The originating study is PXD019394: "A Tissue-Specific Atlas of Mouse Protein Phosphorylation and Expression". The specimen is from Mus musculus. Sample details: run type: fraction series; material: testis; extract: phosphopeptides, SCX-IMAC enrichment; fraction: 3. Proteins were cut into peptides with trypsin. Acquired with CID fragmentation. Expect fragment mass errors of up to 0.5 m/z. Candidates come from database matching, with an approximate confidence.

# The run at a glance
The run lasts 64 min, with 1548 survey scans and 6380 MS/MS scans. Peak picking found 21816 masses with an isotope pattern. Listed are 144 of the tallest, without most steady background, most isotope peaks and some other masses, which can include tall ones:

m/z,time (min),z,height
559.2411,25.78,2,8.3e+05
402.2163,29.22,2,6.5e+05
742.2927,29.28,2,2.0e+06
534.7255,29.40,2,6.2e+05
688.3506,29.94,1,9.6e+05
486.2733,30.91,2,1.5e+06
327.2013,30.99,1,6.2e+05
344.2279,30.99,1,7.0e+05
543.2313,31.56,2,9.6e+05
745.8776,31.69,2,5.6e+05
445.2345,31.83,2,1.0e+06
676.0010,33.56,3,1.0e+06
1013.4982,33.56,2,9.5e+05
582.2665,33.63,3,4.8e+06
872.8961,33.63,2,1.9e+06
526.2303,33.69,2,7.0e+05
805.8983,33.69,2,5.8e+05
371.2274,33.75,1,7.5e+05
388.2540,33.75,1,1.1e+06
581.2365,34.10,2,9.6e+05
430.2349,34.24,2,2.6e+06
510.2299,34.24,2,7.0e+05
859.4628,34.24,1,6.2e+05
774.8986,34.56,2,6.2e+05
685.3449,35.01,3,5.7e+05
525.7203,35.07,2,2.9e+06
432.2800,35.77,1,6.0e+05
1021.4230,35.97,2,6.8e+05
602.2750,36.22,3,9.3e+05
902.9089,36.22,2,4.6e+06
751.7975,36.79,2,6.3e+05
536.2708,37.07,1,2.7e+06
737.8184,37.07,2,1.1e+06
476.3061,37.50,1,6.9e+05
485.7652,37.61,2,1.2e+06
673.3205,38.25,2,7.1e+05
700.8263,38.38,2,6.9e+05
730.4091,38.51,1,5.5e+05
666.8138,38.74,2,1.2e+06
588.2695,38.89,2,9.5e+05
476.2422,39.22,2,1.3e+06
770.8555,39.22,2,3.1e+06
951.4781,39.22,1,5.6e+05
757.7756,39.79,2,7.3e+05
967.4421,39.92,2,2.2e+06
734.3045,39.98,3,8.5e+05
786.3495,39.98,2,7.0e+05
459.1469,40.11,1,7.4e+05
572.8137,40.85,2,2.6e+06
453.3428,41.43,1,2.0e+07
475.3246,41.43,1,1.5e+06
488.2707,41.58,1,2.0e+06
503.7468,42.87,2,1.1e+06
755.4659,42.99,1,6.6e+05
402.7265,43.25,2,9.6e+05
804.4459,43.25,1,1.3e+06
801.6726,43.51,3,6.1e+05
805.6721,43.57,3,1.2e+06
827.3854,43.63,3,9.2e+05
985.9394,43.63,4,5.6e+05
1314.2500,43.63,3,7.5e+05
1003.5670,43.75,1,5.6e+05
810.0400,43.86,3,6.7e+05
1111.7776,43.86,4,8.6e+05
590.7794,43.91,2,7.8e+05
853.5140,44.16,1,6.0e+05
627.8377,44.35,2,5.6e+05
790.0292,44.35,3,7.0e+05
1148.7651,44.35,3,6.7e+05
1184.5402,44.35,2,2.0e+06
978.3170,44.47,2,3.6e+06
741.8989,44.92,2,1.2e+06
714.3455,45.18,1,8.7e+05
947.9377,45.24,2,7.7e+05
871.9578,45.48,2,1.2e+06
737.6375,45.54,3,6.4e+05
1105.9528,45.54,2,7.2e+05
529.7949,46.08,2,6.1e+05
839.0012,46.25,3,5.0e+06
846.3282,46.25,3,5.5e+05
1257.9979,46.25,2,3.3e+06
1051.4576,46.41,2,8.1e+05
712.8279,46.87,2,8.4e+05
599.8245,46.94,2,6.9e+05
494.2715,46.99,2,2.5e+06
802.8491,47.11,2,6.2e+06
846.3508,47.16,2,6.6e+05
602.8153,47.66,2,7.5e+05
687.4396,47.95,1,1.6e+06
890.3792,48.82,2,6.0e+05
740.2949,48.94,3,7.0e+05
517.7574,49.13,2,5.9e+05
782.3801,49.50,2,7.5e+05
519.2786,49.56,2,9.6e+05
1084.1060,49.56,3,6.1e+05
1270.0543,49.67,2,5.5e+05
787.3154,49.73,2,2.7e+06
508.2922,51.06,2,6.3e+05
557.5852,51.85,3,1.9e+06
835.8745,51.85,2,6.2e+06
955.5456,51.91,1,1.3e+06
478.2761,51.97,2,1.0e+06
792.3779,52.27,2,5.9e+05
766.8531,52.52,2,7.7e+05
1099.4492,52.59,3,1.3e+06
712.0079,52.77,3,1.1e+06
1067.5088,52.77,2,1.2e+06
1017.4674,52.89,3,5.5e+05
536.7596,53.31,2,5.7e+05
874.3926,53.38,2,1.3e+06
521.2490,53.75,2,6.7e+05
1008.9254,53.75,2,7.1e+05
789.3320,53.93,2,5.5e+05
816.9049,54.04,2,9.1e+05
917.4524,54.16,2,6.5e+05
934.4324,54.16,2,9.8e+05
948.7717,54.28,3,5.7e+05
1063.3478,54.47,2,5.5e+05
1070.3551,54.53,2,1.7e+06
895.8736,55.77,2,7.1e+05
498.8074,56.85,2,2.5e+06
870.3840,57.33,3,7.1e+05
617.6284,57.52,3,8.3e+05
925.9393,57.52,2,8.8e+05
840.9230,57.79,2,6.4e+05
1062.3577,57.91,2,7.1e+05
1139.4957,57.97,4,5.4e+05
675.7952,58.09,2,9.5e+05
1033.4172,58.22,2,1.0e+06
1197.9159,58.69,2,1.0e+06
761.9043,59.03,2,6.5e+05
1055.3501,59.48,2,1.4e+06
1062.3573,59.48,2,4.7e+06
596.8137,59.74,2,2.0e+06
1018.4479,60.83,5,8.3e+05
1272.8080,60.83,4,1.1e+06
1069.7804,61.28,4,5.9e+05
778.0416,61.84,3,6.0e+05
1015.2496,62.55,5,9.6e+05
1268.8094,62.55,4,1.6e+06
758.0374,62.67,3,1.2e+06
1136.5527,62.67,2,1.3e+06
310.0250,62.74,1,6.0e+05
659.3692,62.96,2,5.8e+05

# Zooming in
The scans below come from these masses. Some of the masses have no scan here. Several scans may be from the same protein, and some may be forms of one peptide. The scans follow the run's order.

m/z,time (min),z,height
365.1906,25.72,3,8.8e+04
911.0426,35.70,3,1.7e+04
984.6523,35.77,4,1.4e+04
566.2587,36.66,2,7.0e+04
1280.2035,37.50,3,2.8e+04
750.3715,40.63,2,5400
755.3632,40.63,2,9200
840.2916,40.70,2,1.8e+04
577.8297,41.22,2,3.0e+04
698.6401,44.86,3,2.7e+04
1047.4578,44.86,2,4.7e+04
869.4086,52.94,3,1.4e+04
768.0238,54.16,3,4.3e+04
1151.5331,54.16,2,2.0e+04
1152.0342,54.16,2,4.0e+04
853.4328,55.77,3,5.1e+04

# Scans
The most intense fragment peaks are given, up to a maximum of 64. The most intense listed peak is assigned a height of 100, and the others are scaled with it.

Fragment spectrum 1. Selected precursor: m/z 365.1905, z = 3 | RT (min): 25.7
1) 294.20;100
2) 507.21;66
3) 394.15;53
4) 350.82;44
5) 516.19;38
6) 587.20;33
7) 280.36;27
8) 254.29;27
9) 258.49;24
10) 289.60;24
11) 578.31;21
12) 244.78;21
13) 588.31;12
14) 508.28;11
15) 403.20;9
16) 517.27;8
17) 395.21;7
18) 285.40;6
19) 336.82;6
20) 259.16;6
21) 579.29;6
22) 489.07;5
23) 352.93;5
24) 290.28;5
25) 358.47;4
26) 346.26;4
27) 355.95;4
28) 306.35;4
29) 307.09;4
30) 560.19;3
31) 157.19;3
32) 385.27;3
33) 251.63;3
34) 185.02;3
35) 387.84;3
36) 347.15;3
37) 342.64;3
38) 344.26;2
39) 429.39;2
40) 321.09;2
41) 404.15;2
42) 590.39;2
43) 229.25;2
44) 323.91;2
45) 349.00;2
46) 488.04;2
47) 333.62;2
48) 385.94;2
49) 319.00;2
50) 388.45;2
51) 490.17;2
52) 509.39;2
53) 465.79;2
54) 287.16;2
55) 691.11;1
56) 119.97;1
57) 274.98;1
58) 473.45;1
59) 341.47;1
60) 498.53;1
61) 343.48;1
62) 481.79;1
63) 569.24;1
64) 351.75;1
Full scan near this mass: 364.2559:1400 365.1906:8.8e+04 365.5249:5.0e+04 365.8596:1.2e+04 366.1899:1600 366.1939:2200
Assignments: 254.29 y4++; 258.49 b5++; 289.60 y5++; 294.20 b6++; 307.09 y2+; 350.82 b7++; 394.15 y3+; 395.21 y3+ isotope; 403.20 b4+; 404.15 b4+ isotope; 507.21 y4+; 508.28 y4+ isotope; 516.19 b5+; 517.27 b5+ isotope; 578.31 y5+; 579.29 y5+ isotope; 587.20 b6+; 588.31 b6+ isotope
Proposed peptide: HHAGLALSC[Carbamidomethyl]K (almost certain, 99%)
Source protein: Cilia- and flagella-associated protein 184 (Cfap184, Q9CR92)

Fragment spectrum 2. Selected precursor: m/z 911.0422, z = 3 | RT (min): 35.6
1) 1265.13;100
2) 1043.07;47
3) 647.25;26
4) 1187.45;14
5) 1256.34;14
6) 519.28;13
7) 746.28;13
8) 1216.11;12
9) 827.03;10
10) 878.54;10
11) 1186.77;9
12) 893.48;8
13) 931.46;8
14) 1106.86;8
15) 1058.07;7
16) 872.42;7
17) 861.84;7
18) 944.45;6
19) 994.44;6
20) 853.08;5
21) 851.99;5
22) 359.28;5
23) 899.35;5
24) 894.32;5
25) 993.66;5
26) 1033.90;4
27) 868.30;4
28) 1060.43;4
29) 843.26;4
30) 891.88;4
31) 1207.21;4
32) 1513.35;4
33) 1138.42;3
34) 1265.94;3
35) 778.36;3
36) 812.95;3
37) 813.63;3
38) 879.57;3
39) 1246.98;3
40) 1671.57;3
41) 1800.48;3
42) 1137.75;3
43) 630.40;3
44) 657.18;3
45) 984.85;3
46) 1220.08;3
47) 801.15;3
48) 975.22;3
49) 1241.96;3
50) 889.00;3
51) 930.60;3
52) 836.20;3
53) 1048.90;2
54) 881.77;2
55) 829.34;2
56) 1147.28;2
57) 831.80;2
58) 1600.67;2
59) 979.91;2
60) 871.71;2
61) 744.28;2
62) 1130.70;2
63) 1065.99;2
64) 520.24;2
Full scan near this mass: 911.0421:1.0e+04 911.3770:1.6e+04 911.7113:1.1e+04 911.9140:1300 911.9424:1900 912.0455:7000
Assignments: 359.28 y3+; 519.28 y4+; 520.24 y4+ isotope; 647.25 y5+; 744.28 b9+; 746.28 y6+; 851.99 b19-H3PO4++; 872.42 b11+; 878.54 parent-H3PO4+++; 891.88 b19-H2O++; 931.46 y8+; 944.45 b21-H3PO4++; 1033.90 b22-H2O++; 1043.07 b22++; 1058.07 b23-H3PO4++; 1060.43 y9+; 1106.86 b23++; 1187.45 b24++; 1216.11 b25-H3PO4++; 1256.34 b25-H2O++ or b25-NH3++; 1265.13 b25++; 1600.67 b17+; 1671.57 b18+
Proposed peptide: ITGLSSGGAGAS[Phospho]DDEDSAEGQVQC[Carbamidomethyl]RPS (more likely than not, 70%); else ITGLSSGGAGASDDEDS[Phospho]AEGQVQC[Carbamidomethyl]RPS (less likely, 30%)
Source protein: WD and tetratricopeptide repeats protein 1 (Wdtc1, Q80ZK9)

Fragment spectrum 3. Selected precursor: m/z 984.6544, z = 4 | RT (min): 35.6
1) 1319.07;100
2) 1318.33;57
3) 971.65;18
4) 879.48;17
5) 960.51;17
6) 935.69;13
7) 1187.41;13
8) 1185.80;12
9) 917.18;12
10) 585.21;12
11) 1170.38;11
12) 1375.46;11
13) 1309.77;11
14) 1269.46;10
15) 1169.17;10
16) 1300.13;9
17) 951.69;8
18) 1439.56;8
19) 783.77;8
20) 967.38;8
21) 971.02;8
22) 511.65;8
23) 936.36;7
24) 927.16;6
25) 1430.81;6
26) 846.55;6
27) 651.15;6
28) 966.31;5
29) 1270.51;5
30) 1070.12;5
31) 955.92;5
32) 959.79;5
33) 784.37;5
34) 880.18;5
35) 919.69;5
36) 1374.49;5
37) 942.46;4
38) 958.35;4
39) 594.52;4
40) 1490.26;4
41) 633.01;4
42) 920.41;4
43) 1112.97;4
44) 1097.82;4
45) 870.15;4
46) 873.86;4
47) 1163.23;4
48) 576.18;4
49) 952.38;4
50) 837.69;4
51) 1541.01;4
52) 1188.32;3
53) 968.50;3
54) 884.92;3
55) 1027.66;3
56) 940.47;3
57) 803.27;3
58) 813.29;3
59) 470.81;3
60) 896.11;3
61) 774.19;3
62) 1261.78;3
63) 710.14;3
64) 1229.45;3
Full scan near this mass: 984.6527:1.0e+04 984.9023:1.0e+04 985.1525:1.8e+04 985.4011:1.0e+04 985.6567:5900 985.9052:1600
Assignments: 783.77 y13++; 879.48 y23+++; 884.92 b17++; 917.18 y24+++ or y8-H2O+; 920.41 y16-H3PO4++; 971.02 y17-H3PO4++; 1170.38 b11-NH3+ or y20++; 1185.80 b22++ or y21-H3PO4++; 1187.41 b11+; 1188.32 b11+ isotope; 1269.46 y23-H3PO4++ or b23++; 1309.77 y23-H2O++ or y23-NH3++; 1318.33 y23++; 1375.46 y24++; 1439.56 y25++; 1490.26 y26++
Proposed peptide: QADVADQQTTELPAENGETENQS[Phospho]PAS[Phospho]EEEKEAKSD (less likely, 30%); else QADVADQQTTELPAENGETENQS[Phospho]PASEEEKEAKS[Phospho]D (less likely, 30%); else QADVADQQTTELPAENGETENQSPAS[Phospho]EEEKEAKS[Phospho]D (less likely, 20%); else QADVADQQTTELPAENGET[Phospho]ENQS[Phospho]PASEEEKEAKSD (less likely, 10%)
Source protein: Non-histone chromosomal protein HMG-14 (Hmgn1, P18608)

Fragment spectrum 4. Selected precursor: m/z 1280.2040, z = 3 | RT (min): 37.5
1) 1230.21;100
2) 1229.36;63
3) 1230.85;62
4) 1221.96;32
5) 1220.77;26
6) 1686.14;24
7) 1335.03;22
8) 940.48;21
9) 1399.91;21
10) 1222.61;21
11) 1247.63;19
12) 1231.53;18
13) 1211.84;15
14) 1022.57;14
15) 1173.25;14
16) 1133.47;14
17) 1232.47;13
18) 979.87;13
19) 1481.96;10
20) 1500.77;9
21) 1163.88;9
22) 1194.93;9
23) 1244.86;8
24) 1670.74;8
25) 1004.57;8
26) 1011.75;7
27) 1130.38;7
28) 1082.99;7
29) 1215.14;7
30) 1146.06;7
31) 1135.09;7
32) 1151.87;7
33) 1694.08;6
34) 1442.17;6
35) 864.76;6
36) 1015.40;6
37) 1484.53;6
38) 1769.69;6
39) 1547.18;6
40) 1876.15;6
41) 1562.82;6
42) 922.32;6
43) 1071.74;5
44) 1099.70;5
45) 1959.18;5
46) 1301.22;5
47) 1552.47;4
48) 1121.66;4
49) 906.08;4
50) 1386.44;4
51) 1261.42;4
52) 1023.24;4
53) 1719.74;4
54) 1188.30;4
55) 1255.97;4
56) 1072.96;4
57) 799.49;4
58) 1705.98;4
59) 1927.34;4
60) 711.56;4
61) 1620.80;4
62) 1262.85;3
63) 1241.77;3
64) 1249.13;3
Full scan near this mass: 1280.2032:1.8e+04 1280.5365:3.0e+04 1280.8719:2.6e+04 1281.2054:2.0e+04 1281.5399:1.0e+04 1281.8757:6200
Assignments: 940.48 b9+; 979.87 y17++; 1015.40 y8+; 1133.47 y10-H3PO4+; 1194.93 y21++; 1211.84 b23-H2O++; 1220.77 b23++; 1230.21 y22++; 1231.53 y10+; 1232.47 y10+ isotope; 1247.63 parent-H3PO4+++; 1335.03 y24++; 1399.91 y25++; 1500.77 y27++; 1562.82 b15-H2O+; 1686.14 y30++; 1705.98 b32++
Proposed peptide: [Gln->pyro-Glu]-QADVADQQTTELPAENGETENQSPASEEEKEAKS[Phospho]D (more likely than not, 65%); else [Gln->pyro-Glu]-QADVADQQTTELPAENGETENQS[Phospho]PASEEEKEAKSD (less likely, 30%); else [Gln->pyro-Glu]-QADVADQQTTELPAENGETENQSPAS[Phospho]EEEKEAKSD (less likely, 5%)
Source protein: Non-histone chromosomal protein HMG-14 (Hmgn1, P18608)

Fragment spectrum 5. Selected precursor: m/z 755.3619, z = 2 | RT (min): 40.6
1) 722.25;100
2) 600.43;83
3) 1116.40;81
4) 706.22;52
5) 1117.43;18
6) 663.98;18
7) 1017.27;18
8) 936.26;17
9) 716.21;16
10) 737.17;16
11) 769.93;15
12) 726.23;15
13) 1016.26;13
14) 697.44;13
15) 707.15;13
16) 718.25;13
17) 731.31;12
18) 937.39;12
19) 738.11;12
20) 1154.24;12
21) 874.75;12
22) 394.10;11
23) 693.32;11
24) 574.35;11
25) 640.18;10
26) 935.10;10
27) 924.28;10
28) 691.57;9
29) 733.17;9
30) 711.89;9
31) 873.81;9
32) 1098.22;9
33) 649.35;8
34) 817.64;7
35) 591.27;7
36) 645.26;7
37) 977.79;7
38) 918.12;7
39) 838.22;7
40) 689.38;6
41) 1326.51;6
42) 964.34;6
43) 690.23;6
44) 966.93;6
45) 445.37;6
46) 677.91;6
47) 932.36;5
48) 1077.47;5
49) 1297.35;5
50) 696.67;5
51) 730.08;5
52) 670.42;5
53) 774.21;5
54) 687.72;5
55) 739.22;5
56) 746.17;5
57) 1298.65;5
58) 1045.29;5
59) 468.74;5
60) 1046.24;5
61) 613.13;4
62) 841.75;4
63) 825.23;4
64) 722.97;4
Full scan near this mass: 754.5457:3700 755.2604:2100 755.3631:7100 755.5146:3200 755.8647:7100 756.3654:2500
Assignments: 394.10 b3+; 445.37 y4+; 574.35 y5+; 600.43 y12-H3PO4++; 645.26 y6+; 649.35 y12++; 693.32 b6+; 706.22 parent-H3PO4++; 716.21 y7+; 838.22 b9-H3PO4+; 932.36 y9+; 936.26 b9+; 937.39 b9+ isotope; 1116.40 y11+; 1117.43 y11+ isotope; 1297.35 y12+
Proposed peptide: VLT[Phospho]PSDTAAELGQK (almost certain, 98%)
Source protein: Spermatogenesis-associated serine-rich protein 1 (Spats1, A2RRY8)

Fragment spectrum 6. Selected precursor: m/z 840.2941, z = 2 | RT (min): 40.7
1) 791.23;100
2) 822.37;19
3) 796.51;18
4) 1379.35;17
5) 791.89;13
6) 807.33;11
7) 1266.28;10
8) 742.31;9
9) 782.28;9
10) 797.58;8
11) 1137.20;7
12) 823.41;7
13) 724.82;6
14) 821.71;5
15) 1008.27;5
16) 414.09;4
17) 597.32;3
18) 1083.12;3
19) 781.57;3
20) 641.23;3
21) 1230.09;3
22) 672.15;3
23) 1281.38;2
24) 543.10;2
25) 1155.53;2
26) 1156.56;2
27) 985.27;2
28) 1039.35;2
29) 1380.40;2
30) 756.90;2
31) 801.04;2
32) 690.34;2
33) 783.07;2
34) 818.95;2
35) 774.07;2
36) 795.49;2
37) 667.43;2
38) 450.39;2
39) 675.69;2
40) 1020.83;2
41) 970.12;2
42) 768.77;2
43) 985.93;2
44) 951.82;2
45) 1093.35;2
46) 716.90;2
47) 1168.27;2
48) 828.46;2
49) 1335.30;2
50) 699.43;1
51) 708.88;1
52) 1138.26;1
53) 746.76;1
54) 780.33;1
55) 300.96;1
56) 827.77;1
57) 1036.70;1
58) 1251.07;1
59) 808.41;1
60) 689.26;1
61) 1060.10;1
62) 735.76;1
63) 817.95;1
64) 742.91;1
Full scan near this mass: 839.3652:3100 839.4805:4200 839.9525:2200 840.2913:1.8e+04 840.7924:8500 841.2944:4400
Assignments: 414.09 y3+; 543.10 y4+; 597.32 b5+; 641.23 b11-H3PO4++; 672.15 y5+; 724.82 b12-H3PO4++; 791.23 parent-H3PO4++; 801.04 y6+; 985.27 y8-H3PO4+; 1008.27 b8+; 1039.35 b9-H3PO4+; 1083.12 y8+; 1137.20 b9+; 1138.26 b9+ isotope; 1168.27 b10-H3PO4+; 1230.09 y9+; 1266.28 b10+; 1281.38 b11-H3PO4+; 1379.35 b11+; 1380.40 b11+ isotope
Proposed peptide: KSAYFS[Phospho]DEEELS[Phospho]D (almost certain, 98%)
Source protein: Zinc finger CCHC-type and RNA-binding motif-containing protein 1 (Zcrb1, Q9CZ96)

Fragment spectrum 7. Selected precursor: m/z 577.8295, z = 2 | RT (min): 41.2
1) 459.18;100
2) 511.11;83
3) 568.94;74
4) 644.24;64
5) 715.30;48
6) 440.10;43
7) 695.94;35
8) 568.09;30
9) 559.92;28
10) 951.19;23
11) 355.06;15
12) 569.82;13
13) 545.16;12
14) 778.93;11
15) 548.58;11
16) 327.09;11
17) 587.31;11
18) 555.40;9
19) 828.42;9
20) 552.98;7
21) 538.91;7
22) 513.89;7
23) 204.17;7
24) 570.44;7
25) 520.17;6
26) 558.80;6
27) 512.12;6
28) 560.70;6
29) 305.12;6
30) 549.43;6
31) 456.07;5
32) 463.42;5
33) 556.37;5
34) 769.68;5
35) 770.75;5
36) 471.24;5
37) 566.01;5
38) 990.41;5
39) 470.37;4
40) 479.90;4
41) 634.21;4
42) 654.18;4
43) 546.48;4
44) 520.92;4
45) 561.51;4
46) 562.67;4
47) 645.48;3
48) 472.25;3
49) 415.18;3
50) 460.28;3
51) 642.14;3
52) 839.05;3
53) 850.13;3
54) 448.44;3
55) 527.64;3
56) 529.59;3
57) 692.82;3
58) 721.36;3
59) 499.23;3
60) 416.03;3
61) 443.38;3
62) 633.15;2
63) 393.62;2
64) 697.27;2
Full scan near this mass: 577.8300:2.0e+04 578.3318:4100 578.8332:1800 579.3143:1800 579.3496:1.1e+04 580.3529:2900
Assignments: 204.17 y2+; 305.12 y3+; 327.09 b3+; 440.10 b4+; 459.18 y5+; 460.28 y5+ isotope; 511.11 b5+; 512.12 b5+ isotope; 568.09 b6+; 568.94 parent-H2O++; 587.31 y6+; 644.24 y7+; 697.27 y8-H2O+; 715.30 y8+; 828.42 y9+; 951.19 b10+; 990.41 b11-H2O+
Proposed peptide: [Carbamyl]-AVLIAGQPGTGK (highly likely, 90%)
Source protein: RuvB-like 2 (Ruvbl2, Q9WTM5)

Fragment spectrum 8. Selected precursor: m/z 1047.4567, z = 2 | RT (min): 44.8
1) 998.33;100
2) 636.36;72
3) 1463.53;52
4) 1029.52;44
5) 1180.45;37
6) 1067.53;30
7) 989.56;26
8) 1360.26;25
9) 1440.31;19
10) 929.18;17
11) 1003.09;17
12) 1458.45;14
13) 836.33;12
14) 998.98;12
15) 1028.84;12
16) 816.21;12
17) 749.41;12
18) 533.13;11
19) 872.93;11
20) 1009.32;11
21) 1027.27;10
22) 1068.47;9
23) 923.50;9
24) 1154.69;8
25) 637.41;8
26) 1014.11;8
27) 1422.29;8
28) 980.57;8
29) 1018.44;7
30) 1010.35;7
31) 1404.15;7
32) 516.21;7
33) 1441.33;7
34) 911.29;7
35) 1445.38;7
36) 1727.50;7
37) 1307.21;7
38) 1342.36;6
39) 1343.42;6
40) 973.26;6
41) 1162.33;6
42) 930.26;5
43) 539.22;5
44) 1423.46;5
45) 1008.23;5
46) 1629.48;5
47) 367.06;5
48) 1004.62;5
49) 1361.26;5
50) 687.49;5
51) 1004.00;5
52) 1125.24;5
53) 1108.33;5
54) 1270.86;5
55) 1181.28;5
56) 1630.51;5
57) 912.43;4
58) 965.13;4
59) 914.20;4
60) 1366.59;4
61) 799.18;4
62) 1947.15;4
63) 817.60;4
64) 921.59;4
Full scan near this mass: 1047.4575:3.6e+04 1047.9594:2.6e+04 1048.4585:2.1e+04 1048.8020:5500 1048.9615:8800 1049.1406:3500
Assignments: 367.06 y3+; 533.13 b5-H3PO4+; 539.22 y5+; 636.36 y6+; 637.41 y6+ isotope; 749.41 y7+; 816.21 b8-H3PO4+; 836.33 y8+; 872.93 y17++; 914.20 b8+; 923.50 y9+; 929.18 b9-H3PO4+; 930.26 b9-H3PO4+ isotope; 998.33 parent-H3PO4++; 1009.32 b9-H2O+; 1027.27 b9+; 1067.53 y11+; 1068.47 y11+ isotope; 1180.45 y12+; 1181.28 y12+ isotope; 1360.26 b14-H3PO4+; 1361.26 b14-H3PO4+ isotope; 1366.59 y14+; 1440.31 b14-H2O+; 1458.45 b14+; 1463.53 y15+; 1629.48 b17-H3PO4+
Proposed peptide: SFDNS[Phospho]PGELGSSSLPTAGYK (highly likely, 95%)
Source protein: Protein AF-10 (Mllt10, O54826)

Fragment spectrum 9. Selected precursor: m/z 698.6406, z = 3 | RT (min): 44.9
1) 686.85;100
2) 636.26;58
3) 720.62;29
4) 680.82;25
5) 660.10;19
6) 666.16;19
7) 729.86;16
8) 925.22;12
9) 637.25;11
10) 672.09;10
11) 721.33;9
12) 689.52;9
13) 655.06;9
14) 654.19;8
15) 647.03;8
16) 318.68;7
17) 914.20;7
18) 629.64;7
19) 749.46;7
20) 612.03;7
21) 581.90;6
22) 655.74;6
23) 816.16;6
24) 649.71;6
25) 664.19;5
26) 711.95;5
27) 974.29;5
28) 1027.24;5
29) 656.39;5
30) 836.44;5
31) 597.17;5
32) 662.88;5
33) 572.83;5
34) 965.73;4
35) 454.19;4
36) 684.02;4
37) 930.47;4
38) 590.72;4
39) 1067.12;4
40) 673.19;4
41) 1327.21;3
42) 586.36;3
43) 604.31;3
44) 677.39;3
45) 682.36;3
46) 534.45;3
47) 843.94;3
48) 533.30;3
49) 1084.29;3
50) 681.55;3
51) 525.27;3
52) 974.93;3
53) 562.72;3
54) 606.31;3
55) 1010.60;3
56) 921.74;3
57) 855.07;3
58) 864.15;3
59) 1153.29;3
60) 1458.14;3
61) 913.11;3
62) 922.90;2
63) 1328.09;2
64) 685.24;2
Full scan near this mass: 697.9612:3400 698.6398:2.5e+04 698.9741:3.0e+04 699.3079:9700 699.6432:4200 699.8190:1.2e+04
Same neutral mass as scan 8, in a different charge state and at about the same time. The peaks in common include scan 8's b8+, b9+, y6+, y7+ and y8+.
Assignments: 318.68 y6++; 586.36 b11++; 590.72 y12++; 629.64 b12++; 636.26 y6+; 637.25 y6+ isotope; 655.06 y13++; 666.16 parent-H3PO4+++; 680.82 b14-H3PO4++; 684.02 y14++; 720.62 b14-H2O++; 729.86 b14++; 749.46 y7+; 836.44 y8+; 843.94 b18-H3PO4++; 914.20 b8+; 925.22 b19-H3PO4++; 930.47 y18++; 1010.60 y10+; 1027.24 b9+; 1084.29 b10+
Proposed peptide: SFDNS[Phospho]PGELGSSSLPTAGYK (highly likely, 85%); else S[Phospho]FDNSPGELGSSSLPTAGYK (less likely, 10%)
Source protein: Protein AF-10 (Mllt10, O54826)

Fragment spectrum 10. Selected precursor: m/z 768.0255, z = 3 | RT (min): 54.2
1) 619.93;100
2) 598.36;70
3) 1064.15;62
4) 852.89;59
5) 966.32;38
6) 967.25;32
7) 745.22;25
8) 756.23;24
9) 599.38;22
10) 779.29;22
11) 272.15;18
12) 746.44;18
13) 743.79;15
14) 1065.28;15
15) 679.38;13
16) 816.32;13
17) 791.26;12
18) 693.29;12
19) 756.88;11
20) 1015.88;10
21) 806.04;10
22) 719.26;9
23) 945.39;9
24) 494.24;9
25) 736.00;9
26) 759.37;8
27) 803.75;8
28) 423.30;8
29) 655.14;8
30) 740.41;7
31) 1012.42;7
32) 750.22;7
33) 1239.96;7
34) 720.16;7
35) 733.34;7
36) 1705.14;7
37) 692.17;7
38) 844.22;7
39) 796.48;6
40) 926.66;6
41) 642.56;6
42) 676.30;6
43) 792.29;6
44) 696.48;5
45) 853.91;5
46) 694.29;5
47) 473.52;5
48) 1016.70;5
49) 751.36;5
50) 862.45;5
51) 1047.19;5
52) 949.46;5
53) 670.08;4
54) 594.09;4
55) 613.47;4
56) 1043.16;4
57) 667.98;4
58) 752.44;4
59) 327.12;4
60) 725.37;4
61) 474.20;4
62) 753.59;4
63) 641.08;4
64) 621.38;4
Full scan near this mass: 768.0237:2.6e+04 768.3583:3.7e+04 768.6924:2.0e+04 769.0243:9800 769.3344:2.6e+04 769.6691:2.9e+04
Assignments: 272.15 y2+; 594.09 b6-H3PO4+; 598.36 y5+; 599.38 y5+ isotope; 619.93 y11++; 676.30 y12++; 679.38 b12++; 692.17 b6+; 693.29 b7-H3PO4+; 694.29 b7-H3PO4+ isotope; 743.79 b13++; 745.22 y6+; 756.23 y13++; 779.29 b14++; 791.26 b7+; 792.29 b7+ isotope; 803.75 b15-H3PO4++; 806.04 y14++; 816.32 y7+; 852.89 b15++; 862.45 y15++; 926.66 y16++; 945.39 y8+; 949.46 b17-H2O++; 966.32 b9-H3PO4+; 1015.88 b18++ or b19-H3PO4++; 1064.15 b19++
Proposed peptide: S[Phospho]PGEQLVC[Carbamidomethyl]LPPVEAFPNDPR (almost certain, 99%)
Source protein: Isoform 2 of Protein TASOR (Tasor, Q69ZR9-2)

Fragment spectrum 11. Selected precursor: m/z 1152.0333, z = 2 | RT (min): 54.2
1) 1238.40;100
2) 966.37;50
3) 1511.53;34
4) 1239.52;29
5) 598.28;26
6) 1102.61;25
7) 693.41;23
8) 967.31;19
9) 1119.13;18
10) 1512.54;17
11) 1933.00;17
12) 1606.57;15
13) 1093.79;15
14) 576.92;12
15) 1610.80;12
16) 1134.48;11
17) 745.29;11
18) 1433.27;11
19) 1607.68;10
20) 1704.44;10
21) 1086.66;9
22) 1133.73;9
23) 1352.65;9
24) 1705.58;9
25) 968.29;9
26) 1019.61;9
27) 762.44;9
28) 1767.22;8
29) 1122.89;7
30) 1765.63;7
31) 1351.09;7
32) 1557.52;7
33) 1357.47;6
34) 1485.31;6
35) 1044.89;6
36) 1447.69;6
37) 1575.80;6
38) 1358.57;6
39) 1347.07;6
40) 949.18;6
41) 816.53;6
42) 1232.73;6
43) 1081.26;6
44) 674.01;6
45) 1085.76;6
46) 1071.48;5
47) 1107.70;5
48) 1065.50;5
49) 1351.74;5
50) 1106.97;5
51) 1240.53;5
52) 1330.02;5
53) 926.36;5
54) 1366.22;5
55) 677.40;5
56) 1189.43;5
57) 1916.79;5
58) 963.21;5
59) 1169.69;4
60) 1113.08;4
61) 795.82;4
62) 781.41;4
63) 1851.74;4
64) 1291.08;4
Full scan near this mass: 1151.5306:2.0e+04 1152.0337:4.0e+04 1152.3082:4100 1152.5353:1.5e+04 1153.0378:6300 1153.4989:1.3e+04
Assignments: 598.28 y5+; 674.01 b6-H2O+; 693.41 b7-H3PO4+; 745.29 y6+; 926.36 y16++; 966.37 b9-H3PO4+; 967.31 b9-H3PO4+ isotope; 1019.61 y18++; 1102.61 parent-H3PO4++; 1238.40 y11+; 1239.52 y11+ isotope; 1351.74 y12+; 1357.47 b12+; 1358.57 b12+ isotope; 1511.53 y13+; 1512.54 y13+ isotope; 1557.52 b14+; 1606.57 b15-H3PO4+; 1607.68 b15-H3PO4+ isotope; 1610.80 y14+; 1704.44 b15+; 1705.58 b15+ isotope; 1851.74 y16+; 1933.00 b18-H3PO4+
Proposed peptide: S[Phospho]PGEQLVC[Carbamidomethyl]LPPVEAFPNDPR selected as M+1 (almost certain, 99%)
Source protein: Isoform 2 of Protein TASOR (Tasor, Q69ZR9-2)

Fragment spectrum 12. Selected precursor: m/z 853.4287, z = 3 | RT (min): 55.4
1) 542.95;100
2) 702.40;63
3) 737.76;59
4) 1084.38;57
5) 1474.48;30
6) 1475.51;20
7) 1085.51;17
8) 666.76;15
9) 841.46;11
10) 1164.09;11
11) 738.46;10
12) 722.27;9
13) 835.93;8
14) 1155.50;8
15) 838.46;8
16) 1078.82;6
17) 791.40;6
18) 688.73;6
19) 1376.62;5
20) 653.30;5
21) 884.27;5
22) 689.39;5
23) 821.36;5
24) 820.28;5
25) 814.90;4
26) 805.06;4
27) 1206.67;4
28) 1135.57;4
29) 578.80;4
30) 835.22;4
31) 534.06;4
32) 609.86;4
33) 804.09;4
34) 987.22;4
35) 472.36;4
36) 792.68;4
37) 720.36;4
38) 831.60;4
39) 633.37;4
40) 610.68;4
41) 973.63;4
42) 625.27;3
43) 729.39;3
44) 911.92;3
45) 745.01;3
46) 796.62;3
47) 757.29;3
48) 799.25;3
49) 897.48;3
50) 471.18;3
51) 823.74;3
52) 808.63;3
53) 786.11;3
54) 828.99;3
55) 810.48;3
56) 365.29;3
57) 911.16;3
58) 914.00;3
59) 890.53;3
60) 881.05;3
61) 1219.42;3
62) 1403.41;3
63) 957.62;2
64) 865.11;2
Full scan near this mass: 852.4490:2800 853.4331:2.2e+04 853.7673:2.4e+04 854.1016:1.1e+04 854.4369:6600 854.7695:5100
Assignments: 542.95 y11++; 633.37 y6+; 653.30 b14-H3PO4++; 666.76 b13++; 688.73 b15-H3PO4++; 702.40 b14++; 720.36 y7+; 737.76 b15++; 791.40 y8+; 799.25 b8+; 835.93 b18-H3PO4++; 890.53 y9+; 1084.38 y11+; 1085.51 y11+ isotope; 1135.57 b23++; 1155.50 y12+; 1164.09 b24++; 1219.42 b12+; 1376.62 b15-H3PO4+; 1474.48 b15+; 1475.51 b15+ isotope
Proposed peptide: GPPPGS[Phospho]PEPPILLAAPPVASAC[Carbamidomethyl]LGGR (highly likely, 90%)
Source protein: Microtubule cross-linking factor 1 (Mtcl1, Q3UHU5)

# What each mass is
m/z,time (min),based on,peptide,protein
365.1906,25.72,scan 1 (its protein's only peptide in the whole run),HHAGLALSC[Carbamidomethyl]K,Cfap184 (rests on one peptide)
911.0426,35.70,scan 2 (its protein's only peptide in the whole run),ITGLSSGGAGAS[Phospho]DDEDSAEGQVQC[Carbamidomethyl]RPS (site uncertain),Wdtc1 (rests on one peptide)
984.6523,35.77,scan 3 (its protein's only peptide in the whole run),QADVADQQTTELPAENGETENQS[Phospho]PAS[Phospho]EEEKEAKSD (site uncertain),Hmgn1 (rests on one peptide)
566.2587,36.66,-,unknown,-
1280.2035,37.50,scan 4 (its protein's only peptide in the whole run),[Gln->pyro-Glu]-QADVADQQTTELPAENGETENQSPASEEEKEAKS[Phospho]D (site uncertain),Hmgn1 (rests on one peptide)
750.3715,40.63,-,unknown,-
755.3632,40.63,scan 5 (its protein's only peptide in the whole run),VLT[Phospho]PSDTAAELGQK,Spats1 (rests on one peptide)
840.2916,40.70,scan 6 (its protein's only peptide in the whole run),KSAYFS[Phospho]DEEELS[Phospho]D,Zcrb1 (rests on one peptide)
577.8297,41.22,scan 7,[Carbamyl]-AVLIAGQPGTGK,Ruvbl2
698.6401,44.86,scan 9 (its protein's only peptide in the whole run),SFDNS[Phospho]PGELGSSSLPTAGYK (site uncertain),Mllt10 (rests on one peptide)
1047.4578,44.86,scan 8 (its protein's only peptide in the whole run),SFDNS[Phospho]PGELGSSSLPTAGYK,Mllt10 (rests on one peptide)
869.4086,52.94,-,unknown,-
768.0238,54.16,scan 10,S[Phospho]PGEQLVC[Carbamidomethyl]LPPVEAFPNDPR,Tasor
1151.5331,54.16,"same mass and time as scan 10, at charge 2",S[Phospho]PGEQLVC[Carbamidomethyl]LPPVEAFPNDPR,Tasor
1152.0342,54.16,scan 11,S[Phospho]PGEQLVC[Carbamidomethyl]LPPVEAFPNDPR selected as M+1,Tasor
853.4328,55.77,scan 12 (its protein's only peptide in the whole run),GPPPGS[Phospho]PEPPILLAAPPVASAC[Carbamidomethyl]LGGR,Mtcl1 (rests on one peptide)